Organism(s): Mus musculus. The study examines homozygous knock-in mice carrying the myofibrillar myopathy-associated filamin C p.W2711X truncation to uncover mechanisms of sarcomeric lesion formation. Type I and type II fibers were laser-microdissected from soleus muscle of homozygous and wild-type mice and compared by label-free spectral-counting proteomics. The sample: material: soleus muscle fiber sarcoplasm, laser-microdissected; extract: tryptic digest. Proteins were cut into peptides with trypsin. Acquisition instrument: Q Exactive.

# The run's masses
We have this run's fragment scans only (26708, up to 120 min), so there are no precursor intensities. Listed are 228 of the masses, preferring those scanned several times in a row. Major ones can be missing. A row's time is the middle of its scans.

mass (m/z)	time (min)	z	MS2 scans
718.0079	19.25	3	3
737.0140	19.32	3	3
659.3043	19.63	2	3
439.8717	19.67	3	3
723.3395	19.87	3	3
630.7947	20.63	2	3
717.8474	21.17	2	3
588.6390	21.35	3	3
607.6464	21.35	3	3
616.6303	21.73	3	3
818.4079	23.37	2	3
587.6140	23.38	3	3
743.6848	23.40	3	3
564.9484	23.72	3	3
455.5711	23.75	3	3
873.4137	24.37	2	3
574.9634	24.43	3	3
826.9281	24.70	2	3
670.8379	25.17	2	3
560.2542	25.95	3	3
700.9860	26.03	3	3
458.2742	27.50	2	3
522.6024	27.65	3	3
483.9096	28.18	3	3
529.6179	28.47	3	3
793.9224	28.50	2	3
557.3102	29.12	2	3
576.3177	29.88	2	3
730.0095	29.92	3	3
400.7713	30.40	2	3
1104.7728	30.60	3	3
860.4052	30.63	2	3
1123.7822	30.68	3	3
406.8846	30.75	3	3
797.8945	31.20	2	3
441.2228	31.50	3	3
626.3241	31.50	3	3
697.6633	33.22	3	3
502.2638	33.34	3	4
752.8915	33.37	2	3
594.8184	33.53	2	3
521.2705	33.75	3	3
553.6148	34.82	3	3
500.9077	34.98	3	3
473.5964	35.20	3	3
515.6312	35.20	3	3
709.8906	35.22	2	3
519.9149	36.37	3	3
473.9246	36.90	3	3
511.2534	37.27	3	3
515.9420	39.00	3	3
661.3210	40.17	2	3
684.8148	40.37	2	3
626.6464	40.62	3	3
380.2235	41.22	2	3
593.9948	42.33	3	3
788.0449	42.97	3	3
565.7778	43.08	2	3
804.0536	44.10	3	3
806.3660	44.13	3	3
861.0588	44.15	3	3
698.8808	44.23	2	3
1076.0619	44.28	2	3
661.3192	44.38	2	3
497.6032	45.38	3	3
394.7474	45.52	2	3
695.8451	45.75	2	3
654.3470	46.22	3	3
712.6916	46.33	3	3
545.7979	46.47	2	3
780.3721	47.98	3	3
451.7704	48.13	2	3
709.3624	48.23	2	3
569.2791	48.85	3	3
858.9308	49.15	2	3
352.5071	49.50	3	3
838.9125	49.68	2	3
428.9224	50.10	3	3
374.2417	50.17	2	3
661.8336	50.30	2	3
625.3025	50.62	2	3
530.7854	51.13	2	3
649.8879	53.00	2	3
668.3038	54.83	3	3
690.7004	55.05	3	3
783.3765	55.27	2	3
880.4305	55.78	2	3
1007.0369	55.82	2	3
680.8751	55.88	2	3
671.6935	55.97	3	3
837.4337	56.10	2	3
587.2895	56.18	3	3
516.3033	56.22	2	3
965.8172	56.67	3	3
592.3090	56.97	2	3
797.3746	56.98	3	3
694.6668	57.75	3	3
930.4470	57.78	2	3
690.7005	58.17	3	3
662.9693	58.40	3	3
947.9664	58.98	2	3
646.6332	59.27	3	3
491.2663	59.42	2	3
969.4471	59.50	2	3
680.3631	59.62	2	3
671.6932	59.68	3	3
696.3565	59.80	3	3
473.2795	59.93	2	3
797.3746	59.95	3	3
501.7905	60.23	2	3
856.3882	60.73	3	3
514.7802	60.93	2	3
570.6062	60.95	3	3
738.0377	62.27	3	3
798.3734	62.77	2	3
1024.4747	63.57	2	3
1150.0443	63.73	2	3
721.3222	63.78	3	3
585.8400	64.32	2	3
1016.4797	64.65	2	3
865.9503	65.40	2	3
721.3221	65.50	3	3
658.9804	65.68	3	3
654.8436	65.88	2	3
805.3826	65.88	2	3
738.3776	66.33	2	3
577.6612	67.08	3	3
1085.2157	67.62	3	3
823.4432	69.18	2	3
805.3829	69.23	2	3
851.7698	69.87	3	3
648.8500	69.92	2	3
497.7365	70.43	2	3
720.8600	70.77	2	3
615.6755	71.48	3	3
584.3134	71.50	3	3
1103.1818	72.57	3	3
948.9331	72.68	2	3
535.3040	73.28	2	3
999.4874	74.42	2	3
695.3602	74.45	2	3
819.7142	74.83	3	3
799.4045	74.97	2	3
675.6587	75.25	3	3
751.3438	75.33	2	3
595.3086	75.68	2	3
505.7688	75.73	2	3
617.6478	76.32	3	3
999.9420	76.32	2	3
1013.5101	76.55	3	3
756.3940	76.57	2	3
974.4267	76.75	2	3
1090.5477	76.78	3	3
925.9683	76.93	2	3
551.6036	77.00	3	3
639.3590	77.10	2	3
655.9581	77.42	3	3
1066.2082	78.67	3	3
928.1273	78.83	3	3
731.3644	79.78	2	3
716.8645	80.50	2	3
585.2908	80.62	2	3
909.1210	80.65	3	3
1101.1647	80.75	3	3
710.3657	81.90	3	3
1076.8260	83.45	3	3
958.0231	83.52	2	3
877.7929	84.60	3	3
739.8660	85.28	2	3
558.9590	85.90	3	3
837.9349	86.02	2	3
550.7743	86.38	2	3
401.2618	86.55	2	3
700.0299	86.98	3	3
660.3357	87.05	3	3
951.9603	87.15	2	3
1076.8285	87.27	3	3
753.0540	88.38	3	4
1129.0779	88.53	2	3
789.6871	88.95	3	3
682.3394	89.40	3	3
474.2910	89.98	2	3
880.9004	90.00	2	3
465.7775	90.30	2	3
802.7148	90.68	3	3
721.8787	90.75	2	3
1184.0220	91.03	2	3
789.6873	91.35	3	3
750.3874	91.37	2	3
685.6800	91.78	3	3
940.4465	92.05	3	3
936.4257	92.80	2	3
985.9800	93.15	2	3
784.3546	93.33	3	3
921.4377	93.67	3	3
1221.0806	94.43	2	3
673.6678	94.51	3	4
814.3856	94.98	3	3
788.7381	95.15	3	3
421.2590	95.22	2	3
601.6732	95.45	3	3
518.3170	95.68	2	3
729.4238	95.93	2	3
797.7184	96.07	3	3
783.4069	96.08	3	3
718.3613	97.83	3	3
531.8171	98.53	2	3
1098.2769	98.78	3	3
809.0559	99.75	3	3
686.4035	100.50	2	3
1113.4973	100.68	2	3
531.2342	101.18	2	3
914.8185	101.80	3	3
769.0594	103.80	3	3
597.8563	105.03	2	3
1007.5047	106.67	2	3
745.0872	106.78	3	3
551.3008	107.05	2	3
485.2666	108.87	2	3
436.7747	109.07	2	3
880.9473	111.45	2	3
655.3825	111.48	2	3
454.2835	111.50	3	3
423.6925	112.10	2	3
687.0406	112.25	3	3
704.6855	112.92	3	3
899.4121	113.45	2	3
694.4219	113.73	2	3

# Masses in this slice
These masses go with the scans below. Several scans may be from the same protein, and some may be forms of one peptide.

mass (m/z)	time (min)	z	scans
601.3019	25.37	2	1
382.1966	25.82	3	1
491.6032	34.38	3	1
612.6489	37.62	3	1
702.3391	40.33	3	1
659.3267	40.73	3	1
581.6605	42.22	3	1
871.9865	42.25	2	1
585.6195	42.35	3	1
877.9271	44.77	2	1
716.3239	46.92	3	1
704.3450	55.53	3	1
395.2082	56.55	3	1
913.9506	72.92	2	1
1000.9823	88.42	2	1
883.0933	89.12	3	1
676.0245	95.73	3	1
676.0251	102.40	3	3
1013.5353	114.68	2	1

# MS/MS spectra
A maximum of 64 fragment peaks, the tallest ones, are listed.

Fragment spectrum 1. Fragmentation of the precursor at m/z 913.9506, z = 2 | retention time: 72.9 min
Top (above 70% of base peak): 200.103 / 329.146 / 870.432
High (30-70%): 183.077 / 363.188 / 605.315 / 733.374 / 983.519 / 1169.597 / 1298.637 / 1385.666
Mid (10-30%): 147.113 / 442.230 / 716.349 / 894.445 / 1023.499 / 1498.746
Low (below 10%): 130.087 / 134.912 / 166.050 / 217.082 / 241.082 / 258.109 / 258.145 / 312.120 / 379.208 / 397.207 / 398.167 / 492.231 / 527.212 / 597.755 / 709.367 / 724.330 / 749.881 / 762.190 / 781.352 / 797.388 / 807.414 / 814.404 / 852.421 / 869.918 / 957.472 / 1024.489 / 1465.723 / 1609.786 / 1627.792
Labelled peaks: y7 870.432, b3 329.146, b2 200.103, y11 1385.666, y9 1169.597, y3 363.188, b2-NH3 183.077, y5 605.315, y8 983.519, y6 733.374, y10 1298.637, y6-NH3 716.349, y12 1498.746, b4 442.230, y1 147.113, b8 957.472, y4 492.231, internal QE 258.109, y13^2+ 814.404, b3-NH3 312.120, y7-H2O 852.421, y13-H2O 1609.786, y13 1627.792, y12^2+ 749.881, y14-NH3^2+ 869.918, internal IHQ 379.208, y2-H2O 258.145, internal SE 217.082, y1-NH3 130.087
Proposed peptide: AQELSEWIHQLESEK
Conf.: 0.99
Source protein: Troponin T, slow skeletal muscle (Tnnt1, O88346)

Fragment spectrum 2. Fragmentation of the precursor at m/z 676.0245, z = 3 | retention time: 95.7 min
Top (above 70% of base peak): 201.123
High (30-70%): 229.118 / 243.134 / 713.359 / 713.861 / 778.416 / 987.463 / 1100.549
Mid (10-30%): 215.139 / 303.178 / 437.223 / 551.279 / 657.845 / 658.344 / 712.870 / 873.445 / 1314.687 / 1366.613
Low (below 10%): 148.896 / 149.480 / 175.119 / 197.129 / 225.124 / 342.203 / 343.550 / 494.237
Labelled peaks: a2 201.123, y7 987.463, y11-NH3^2+ isotope 713.861, b2 229.118, y8 1100.549, internal LE 243.134, y11-NH3^2+ 713.359, y12^2+ 778.416, internal TL 215.139, y10 1314.687, y10^2+ isotope 658.344, y2 303.178, y10^2+ 657.845, y11-H2O^2+ 712.870, y7^2+ 494.237, b3 342.203, internal LE-H2O 225.124, internal TL-H2O 197.129, y1 175.119
Proposed peptide: DLLELQTLIDVH(cam)FEQR
Conf.: 0.55
Next best: DLLELQTLIDVHFE(cam)QR (confidence 0.10); DLLELQTLID(cam)VHFEQR (confidence 0.05); other (confidence 0.30)
These differ only in where the modification sits.
Source protein: Troponin T, slow skeletal muscle (Tnnt1, O88346), if the peptide is right

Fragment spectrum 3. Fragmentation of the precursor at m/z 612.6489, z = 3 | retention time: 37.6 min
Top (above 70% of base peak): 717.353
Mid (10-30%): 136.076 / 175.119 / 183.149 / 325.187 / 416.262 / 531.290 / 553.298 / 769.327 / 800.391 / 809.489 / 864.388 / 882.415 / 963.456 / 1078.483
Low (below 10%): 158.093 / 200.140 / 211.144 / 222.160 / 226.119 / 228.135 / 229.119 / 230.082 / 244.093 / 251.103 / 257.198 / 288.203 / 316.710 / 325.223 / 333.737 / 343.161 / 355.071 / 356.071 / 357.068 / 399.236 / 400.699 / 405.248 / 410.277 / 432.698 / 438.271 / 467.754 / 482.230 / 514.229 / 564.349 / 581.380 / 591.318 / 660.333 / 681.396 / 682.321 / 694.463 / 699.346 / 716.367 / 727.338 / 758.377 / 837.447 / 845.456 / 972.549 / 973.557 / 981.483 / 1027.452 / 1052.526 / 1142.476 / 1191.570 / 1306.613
Labelled peaks: y6 717.353, y3 416.262, y4 531.290, y7-CH4SO 800.391, internal PLN 325.187, y7 864.388, y8-CH4SO 963.456, immonium Y 136.076, y1 175.119, internal PL-CO 183.149, y9-CH4SO 1078.483, internal PLNID 553.298, b7 809.489, y5 660.333, y8 1027.452, b2 257.198, internal PL 211.144, y9 1142.476, internal LN-CO 200.140, y7-CH4SO^2+ 400.699, b5 581.380, internal PLNI 438.271, internal LN 228.135, y2 288.203, y8-CH4SO^2+ 482.230, y6-H2O 699.346, y7^2+ 432.698, y3-NH3 399.236, y1-NH3 158.093, b6 694.463, b8 isotope 973.557, b7^2+ 405.248, b8 972.549, internal ID 229.119, y8^2+ 514.229, b5-NH3 564.349, y10-CH4SO 1191.570, internal DQ 244.093, internal NID 343.161, precursor-CH4SO^3+ 591.318
Proposed peptide: KKPLNIDYM(ox)GEDQLR
Conf.: 0.99
Source protein: Troponin T, slow skeletal muscle (Tnnt1, O88346)

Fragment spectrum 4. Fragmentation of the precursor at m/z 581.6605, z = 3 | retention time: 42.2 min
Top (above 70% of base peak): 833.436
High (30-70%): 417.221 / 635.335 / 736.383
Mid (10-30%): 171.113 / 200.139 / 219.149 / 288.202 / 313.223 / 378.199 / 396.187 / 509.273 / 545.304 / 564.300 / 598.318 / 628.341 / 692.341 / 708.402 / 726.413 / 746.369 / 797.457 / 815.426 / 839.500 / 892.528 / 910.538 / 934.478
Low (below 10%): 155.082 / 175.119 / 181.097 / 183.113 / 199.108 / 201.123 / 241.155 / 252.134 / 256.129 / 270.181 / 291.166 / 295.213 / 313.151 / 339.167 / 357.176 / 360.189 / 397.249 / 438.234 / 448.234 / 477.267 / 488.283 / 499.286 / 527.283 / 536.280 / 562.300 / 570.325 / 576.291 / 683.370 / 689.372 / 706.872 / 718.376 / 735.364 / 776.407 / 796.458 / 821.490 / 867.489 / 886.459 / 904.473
Labelled peaks: y9 833.436, y8 736.383, y7 635.335, y9^2+ 417.221, b8 726.413, y4 378.199, b2 200.139, y6 564.300, y9-H2O 815.426, b8-H2O 708.402, b9 839.500, b10 910.538, b10-H2O 892.528, b3 313.223, internal PT-CO 171.113, y10 904.473, y8-H2O 718.376, internal PT 199.108, internal PGTGTL 527.283, y5 477.267, b9-H2O 821.490, y3 291.166, internal PGTG 313.151, internal PGT 256.129, internal PTAS 357.176, internal PT-H2O 181.097, b2-NH3 183.113, b3-H2O 295.213, y10-H2O 886.459, y16-H2O^2+ 706.872, internal PG 155.082, y4-H2O 360.189
Proposed peptide: AKIPGTGTLAPTASVSGSK
Conf.: 0.99
Source protein: Reticulon-2 (Rtn2, O70622)
Likely interfering peptide: EVTGSIQLC(cam)R, charge 2, m/z 581.80; its peaks: y1 175.119, y3 448.234, y4 576.291, y5 689.372, y6 776.407, y8 934.478

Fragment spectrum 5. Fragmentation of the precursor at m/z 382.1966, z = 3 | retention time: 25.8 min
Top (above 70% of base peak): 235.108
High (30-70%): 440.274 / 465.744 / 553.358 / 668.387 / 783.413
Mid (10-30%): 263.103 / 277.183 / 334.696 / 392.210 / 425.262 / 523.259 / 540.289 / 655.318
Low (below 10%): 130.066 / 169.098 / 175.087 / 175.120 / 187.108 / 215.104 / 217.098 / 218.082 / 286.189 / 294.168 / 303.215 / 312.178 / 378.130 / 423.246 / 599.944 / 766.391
Labelled peaks: internal DF-CO 235.108, y6 783.413, y4 553.358, y3 440.274, y7^2+ 465.744, y5 668.387, internal DF 263.103, y8^2+ 523.259, y5^2+ 334.696, y6^2+ 392.210, y4^2+ 277.183, y2 303.215, internal DFD 378.130, y6-NH3 766.391, internal HR 294.168, a2 187.108, y3-NH3 423.246, y2-NH3 286.189, b2 215.104
Proposed peptide: VDFDDIHRK
Conf.: 0.99
Source protein: Troponin T, slow skeletal muscle (Tnnt1, O88346) (or a close relative)

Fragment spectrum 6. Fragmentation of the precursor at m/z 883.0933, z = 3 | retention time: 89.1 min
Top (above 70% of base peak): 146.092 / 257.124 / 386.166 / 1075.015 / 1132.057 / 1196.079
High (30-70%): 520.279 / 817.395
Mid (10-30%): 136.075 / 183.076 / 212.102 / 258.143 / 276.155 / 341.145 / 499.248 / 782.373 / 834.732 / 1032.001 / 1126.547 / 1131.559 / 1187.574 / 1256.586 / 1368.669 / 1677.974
Labelled peaks: y19^2+ 1196.079, b2 257.124, y17^2+ 1075.015, b3 386.166, y4 520.279, y13^2+ 817.395, y9 1126.547, y11 1368.669, y19-NH3^2+ 1187.574, y18^2+ 1131.559, y6 782.373, b4 499.248, y2-H2O 258.143, y2 276.155
Proposed peptide: (cam)-AQELSEWIHQLESEKFDLMEK
Conf.: 0.35
Next best: other (confidence 0.65)
Source protein: Troponin T, slow skeletal muscle (Tnnt1, O88346), if the peptide is right

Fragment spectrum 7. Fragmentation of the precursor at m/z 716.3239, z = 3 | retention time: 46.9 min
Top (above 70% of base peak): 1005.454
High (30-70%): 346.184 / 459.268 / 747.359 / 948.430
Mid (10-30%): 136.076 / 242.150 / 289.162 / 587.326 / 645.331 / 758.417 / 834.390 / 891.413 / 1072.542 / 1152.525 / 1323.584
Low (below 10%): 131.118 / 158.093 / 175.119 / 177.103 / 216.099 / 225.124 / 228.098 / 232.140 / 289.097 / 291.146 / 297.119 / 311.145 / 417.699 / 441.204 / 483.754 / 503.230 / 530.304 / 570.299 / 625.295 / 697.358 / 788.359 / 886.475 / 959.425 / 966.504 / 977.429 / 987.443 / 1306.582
Labelled peaks: y11 1005.454, y4 346.184, y10 948.430, y7 747.359, y5 459.268, y6 587.326, b2 242.150, y9 891.413, y8 834.390, y15 1323.584, y3 289.162, y12 1152.525, immonium Y 136.076, y1 175.119, y11-H2O 987.443, b11-H2O 977.429, b2-NH3 225.124, y2 232.140, y8^2+ 417.699, y11^2+ 503.230, y6-NH3 570.299, internal C(cam)Q 289.097, internal QS 216.099, y1-NH3 158.093
Proposed peptide: LQSSSASYGGGFGGGSC(cam)QLGGGR
Conf.: 0.99

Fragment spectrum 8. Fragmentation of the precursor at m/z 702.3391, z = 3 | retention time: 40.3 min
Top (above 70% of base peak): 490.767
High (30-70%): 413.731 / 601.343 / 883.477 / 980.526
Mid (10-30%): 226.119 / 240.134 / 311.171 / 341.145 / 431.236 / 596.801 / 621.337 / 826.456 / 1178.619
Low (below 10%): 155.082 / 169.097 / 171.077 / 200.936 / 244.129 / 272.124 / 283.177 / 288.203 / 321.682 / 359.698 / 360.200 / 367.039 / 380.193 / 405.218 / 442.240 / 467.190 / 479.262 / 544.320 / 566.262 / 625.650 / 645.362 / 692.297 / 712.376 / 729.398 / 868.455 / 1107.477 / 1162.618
Labelled peaks: y10^2+ 490.767, y10 980.526, y6 601.343, y9 883.477, y8^2+ 413.731, internal PGAD 341.145, y4 431.236, y8 826.456, internal PQ 226.119, y8-NH3^2+ 405.218, y7-NH3 712.376, y3 360.200, b9-H2O 692.297, y9^2+ 442.240, internal PG 155.082, y7 729.398, b14-H2O 1107.477, internal P(ox)GT 272.124, internal PGPQ 380.193, y5 544.320, b6-H2O 467.190, internal P(ox)G 171.077, internal PA 169.097
Proposed peptide: GSPGADGPAGSP(ox)GTPGPQGIAGQR
Conf.: 0.35
Next best: other (confidence 0.65)
Source protein: Collagen alpha-1(I) chain (Col1a1, P11087), if the peptide is right

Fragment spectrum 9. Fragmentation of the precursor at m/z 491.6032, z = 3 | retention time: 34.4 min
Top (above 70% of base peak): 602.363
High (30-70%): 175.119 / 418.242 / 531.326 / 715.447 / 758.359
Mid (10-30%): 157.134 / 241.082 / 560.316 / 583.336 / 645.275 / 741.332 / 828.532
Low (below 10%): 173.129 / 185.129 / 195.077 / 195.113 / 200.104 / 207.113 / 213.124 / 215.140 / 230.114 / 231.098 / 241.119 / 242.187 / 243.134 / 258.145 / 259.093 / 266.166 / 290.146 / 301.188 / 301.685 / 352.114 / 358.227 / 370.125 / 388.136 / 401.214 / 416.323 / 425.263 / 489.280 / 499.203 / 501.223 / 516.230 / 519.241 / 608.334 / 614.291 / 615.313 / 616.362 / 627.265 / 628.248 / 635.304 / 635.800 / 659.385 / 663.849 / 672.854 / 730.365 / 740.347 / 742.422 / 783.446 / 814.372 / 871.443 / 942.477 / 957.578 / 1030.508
Labelled peaks: y5 602.363, y4 531.326, y1 175.119, y6 715.447, b6 758.359, y3 418.242, b5 645.275, internal EE-H2O 241.082, b6-NH3 741.332, y7 828.532, internal IA-CO 157.134, b5-NH3 628.248, y5^2+ 301.685, internal EEE-H2O 370.125, y2 290.146, b6-H2O 740.347, y4^2+ 266.166, b7 871.443, internal EE-CO 231.098, internal EL 243.134, internal EE 259.093, y8 957.578, y3-NH3 401.214, b4 516.230, internal EEE 388.136, b2 258.145, y11^2+ 672.854, y6^2+ 358.227, b8 942.477, b2-NH3 241.119, internal EL-CO 215.140, y10^2+ 608.334, internal EEEL 501.223, y11-H2O^2+ 663.849, internal IA 185.129, b4-NH3 499.203, b5-H2O 627.265, a6 730.365, internal LK 242.187
Proposed peptide: KEEEELIALKDR
Conf.: 0.99
Source protein: Troponin T, slow skeletal muscle (Tnnt1, O88346)

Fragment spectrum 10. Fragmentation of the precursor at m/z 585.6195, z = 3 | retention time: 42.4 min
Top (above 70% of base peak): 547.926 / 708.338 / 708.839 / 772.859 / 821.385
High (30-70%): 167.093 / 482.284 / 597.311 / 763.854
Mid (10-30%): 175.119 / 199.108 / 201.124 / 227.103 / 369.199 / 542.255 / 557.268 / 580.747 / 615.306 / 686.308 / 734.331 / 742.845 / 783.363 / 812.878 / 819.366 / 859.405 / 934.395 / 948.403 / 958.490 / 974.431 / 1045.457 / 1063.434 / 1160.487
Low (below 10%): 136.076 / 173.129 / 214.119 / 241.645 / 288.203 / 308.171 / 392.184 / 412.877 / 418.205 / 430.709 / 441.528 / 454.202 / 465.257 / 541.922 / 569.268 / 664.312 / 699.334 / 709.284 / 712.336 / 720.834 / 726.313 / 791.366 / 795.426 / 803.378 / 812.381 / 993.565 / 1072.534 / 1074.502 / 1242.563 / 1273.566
Labelled peaks: y12^2+ 772.859, y13^2+ 821.385, y11^2+ isotope 708.839, y13^3+ 547.926, y11^2+ 708.338, y3 482.284, y4 597.311, y12-H2O^2+ 763.854, y6 859.405, internal PE-CO 199.108, y1 175.119, y13-NH3^2+ 812.878, internal PE 227.103, y9^2+ 615.306, y7 974.431, y2 369.199, internal IH(cam) 308.171, y5 712.336, y11-H2O^2+ 699.334, y13-H2O^2+ 812.381, b11 1273.566, y3^2+ 241.645, internal PEGER 569.268, y3-NH3 465.257
Proposed peptide: IPEGERVDFDDIH(cam)R
Conf.: 0.90
Source protein: Troponin T, slow skeletal muscle (Tnnt1, O88346)

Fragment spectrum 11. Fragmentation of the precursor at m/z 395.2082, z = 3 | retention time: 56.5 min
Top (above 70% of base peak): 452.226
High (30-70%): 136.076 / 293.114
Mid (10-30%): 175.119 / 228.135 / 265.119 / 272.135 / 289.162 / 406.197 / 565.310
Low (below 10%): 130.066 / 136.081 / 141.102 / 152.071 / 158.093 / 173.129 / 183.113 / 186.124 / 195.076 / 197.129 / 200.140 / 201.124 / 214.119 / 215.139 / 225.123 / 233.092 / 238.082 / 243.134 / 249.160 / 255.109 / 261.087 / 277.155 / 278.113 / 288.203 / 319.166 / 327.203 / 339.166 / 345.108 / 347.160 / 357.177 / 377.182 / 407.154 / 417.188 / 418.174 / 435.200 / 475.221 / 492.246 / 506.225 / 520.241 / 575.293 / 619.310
Labelled peaks: y3 452.226, immonium Y 136.076, b2 293.114, y1 175.119, y4 565.310, a2 265.119, b3 406.197, y2-NH3 272.135, y2 289.162, internal IN 228.135, y3-NH3 435.200, b4 520.241, b5 619.310, internal INV 327.203, internal EIN-H2O 339.166, internal NV-CO 186.124, internal NV 214.119, internal EIN 357.177, a4 492.246, internal YN 278.113, internal EI-H2O 225.123, y1-NH3 158.093, internal LY-CO 249.160, internal LY 277.155, internal IN-CO 200.140, internal EI 243.134, internal EI-CO 215.139
Proposed peptide: YEINVLYNR
Conf.: 0.99
Source protein: Troponin T, slow skeletal muscle (Tnnt1, O88346)

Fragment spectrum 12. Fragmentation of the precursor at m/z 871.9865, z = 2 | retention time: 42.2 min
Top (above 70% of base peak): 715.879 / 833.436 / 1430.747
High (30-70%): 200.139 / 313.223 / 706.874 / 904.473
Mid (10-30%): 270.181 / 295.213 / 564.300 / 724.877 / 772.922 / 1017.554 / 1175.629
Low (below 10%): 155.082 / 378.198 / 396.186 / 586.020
The same neutral mass as scan 4, in a different charge state and at about the same time. Shared peaks include that scan's b2, b3, y4, y6, y9 and y10.
Labelled peaks: y16 1430.747, y9 833.436, y16^2+ 715.879, y16-H2O^2+ 706.874, y10 904.473, b2 200.139, b3 313.223, y13 1175.629, b3-H2O 295.213, y11 1017.554, y6 564.300, y4 378.198, internal PG 155.082
Proposed peptide: AKIPGTGTLAPTASVSGSK
Conf.: 0.90
Source protein: Reticulon-2 (Rtn2, O70622)

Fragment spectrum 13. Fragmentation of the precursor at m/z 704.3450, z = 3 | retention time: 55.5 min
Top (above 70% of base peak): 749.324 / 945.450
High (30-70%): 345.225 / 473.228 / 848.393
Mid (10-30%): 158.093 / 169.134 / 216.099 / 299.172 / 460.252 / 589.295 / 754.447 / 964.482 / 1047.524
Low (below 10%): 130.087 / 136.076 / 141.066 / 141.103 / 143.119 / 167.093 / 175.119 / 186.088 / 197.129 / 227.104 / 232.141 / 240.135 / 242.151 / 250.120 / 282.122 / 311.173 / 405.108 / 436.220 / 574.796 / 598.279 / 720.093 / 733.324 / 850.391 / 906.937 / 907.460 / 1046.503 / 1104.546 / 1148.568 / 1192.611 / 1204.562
Labelled peaks: y8 945.450, y6 749.324, y3 345.225, y8^2+ 473.228, y7 848.393, a2 158.093, internal PV-CO 169.134, b3 299.172, y4 460.252, b10-H2O 1047.524, b9 964.482, y5 589.295, b2 186.088, y9 1046.503, y1 175.119, internal C(cam)ED 405.108, b8 907.460, y11 1204.562, b11-H2O 1148.568, y2 232.141, y16^2+ 906.937, b11-H2O^2+ 574.796, internal PV 197.129, internal SH(cam) 282.122
Proposed peptide: NALVSH(cam)LDGTTPVC(cam)EDIGR
Conf.: 0.60
Next best: NALVSHLD(cam)GTTPVC(cam)EDIGR (confidence 0.10); other (confidence 0.30)
These differ only in where the modification sits.
Source protein: Cytochrome b-c1 complex subunit 1, mitochondrial (Uqcrc1, Q9CZ13), if the peptide is right

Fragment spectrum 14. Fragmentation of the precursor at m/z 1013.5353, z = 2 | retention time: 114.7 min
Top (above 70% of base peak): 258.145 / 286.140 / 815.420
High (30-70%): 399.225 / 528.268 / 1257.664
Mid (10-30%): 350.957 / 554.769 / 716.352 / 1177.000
Labelled peaks: b2 286.140, a2 258.145, y6 815.420, b4 528.268, y10 1257.664, b3 399.225, y5 716.352
Proposed peptide: (cam)-DLLELQTLIDVHFEQR
Conf.: 0.35
Next best: other (confidence 0.65)
Source protein: Troponin T, slow skeletal muscle (Tnnt1, O88346), if the peptide is right

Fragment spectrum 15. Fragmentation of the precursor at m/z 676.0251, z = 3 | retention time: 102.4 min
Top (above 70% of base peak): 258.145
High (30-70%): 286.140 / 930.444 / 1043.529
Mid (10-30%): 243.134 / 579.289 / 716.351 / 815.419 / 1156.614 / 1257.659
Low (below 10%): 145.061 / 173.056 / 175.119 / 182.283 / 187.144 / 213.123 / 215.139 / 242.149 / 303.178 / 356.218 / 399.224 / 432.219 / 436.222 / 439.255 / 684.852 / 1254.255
Labelled peaks: a2 258.145, y7 930.444, y8 1043.529, b2 286.140, y6 815.419, y10 1257.659, y5 716.351, internal LE 243.134, y9 1156.614, y4 579.289, internal TL 215.139, y11-NH3^2+ 684.852, b3 399.224, y2 303.178, y3 432.219, internal LQ 242.149, y1 175.119, internal TL-CO 187.144, b1 173.056, internal LLE 356.218, a1 145.061
Proposed peptide: (cam)-DLLELQTLIDVHFEQR
Conf.: 0.85
Next best: other (confidence 0.15)
Source protein: Troponin T, slow skeletal muscle (Tnnt1, O88346)

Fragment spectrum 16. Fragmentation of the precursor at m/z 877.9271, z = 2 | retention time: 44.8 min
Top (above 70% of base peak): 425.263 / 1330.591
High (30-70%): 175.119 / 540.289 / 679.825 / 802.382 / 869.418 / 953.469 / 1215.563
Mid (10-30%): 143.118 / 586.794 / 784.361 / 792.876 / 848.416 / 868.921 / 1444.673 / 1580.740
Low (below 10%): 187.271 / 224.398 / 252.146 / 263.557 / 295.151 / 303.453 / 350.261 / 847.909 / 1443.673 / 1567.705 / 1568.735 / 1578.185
Labelled peaks: b11 1330.591, y3 425.263, precursor-NH3^2+ 869.418, b10 1215.563, y1 175.119, y4 540.289, b8 953.469, y6 802.382, y11^2+ 679.825, a1 143.118, b13 1580.740, precursor-H2O^2+ 868.921, y13^2+ 792.876, y9^2+ 586.794, b12 1443.673, y13-NH3 1567.705, y2-NH3 295.151
Proposed peptide: (cam)-IPEGERVDFDDIHR
Conf.: 0.85
Next best: other (confidence 0.15)
Source protein: Troponin T, slow skeletal muscle (Tnnt1, O88346)

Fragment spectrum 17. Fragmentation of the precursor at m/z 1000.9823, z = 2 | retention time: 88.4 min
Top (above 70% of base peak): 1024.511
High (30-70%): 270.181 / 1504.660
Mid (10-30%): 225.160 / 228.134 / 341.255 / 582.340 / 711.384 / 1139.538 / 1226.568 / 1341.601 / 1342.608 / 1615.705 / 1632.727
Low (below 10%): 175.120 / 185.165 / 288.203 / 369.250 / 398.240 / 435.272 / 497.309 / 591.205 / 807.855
Labelled peaks: y8 1024.511, b3 270.181, y12 1504.660, y5 711.384, y10 1226.568, y11 isotope 1342.608, y11 1341.601, internal VQ 228.134, y13 1632.727, y9 1139.538, y4 582.340, y13-NH3 1615.705, a4 341.255, internal GLVQ 398.240, y3 435.272, b4 369.250, y1 175.120, y13-H2O^2+ 807.855, b5 497.309, y2 288.203
Proposed peptide: VGLVQYN(deam)SDPTDEFFLR
Conf.: 0.99
Source protein: Collagen alpha-3(VI) chain (Col6a3, E9PWQ3)

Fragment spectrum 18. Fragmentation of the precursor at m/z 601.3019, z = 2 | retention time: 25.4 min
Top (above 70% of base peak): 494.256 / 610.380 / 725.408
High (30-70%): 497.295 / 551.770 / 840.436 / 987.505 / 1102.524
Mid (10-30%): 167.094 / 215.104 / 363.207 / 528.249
Compared with scan 5, this peptide measures about 57.02 Da heavier. Shared peaks include that scan's b2. Moved by the same mass, divided by the ion's charge: that scan's y3 to 497.295, y4 to 610.380, y5 to 725.408, y5^2+ to 363.207, y6 to 840.436.
Labelled peaks: y7^2+ 494.256, y4 610.380, y5 725.408, y8 1102.524, y6 840.436, y8^2+ 551.770, y3 497.295, y7 987.505, b2 215.104, y5^2+ 363.207, b8^2+ 528.249
Proposed peptide: VDFDDIH(cam)RK
Conf.: 0.70
Next best: other (confidence 0.30)
Source protein: Troponin T, slow skeletal muscle (Tnnt1, O88346) (or a close relative), if the peptide is right

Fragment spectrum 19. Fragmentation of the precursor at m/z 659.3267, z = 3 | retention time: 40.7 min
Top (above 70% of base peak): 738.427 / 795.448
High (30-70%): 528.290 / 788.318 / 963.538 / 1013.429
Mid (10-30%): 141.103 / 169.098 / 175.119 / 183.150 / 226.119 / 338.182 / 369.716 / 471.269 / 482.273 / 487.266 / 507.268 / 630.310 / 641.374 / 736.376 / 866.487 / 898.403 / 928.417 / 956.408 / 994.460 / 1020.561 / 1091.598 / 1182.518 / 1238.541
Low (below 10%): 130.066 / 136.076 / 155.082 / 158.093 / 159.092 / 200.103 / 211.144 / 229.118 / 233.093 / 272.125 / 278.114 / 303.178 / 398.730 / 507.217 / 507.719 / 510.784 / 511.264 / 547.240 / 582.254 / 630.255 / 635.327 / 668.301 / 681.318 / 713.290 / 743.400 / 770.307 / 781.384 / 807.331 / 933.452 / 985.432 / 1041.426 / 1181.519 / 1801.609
Labelled peaks: none
Proposed peptide: no confident match

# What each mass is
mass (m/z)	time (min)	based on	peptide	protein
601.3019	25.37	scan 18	VDFDDIH(cam)RK (uncertain)	Tnnt1 (or a close relative), if the peptide is right
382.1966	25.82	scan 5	VDFDDIHRK	Tnnt1 (or a close relative)
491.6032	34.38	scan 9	KEEEELIALKDR	Tnnt1
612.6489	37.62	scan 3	KKPLNIDYM(ox)GEDQLR	Tnnt1
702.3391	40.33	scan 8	GSPGADGPAGSP(ox)GTPGPQGIAGQR (only a guess)	Col1a1, if the peptide is right
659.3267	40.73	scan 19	not assigned	-
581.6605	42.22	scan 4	AKIPGTGTLAPTASVSGSK	Rtn2
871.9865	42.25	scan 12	AKIPGTGTLAPTASVSGSK	Rtn2
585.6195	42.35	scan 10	IPEGERVDFDDIH(cam)R	Tnnt1
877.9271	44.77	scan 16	(cam)-IPEGERVDFDDIHR	Tnnt1
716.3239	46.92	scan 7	LQSSSASYGGGFGGGSC(cam)QLGGGR	-
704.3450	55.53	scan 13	NALVSH(cam)LDGTTPVC(cam)EDIGR (uncertain)	Uqcrc1, if the peptide is right
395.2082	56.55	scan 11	YEINVLYNR	Tnnt1
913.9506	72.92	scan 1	AQELSEWIHQLESEK	Tnnt1
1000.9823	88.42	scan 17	VGLVQYN(deam)SDPTDEFFLR	Col6a3
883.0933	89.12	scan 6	(cam)-AQELSEWIHQLESEKFDLMEK (only a guess)	Tnnt1, if the peptide is right
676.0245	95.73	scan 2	DLLELQTLIDVH(cam)FEQR (uncertain)	Tnnt1, if the peptide is right
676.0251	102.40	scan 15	(cam)-DLLELQTLIDVHFEQR	Tnnt1
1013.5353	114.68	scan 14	(cam)-DLLELQTLIDVHFEQR (only a guess)	Tnnt1, if the peptide is right

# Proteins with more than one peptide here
- Scans 1, 3, 5, 9, 10, 11, 15 and 16: 7 peptides of Troponin T, slow skeletal muscle (Tnnt1, O88346). These scans cover residues 55-69, 74-89, 91-102, 190-204, 207-221 and 233-241 of its 262 residues. 1 of the peptides could also come from a close relative. Scans 2, 6, 14 and 18 may belong here too.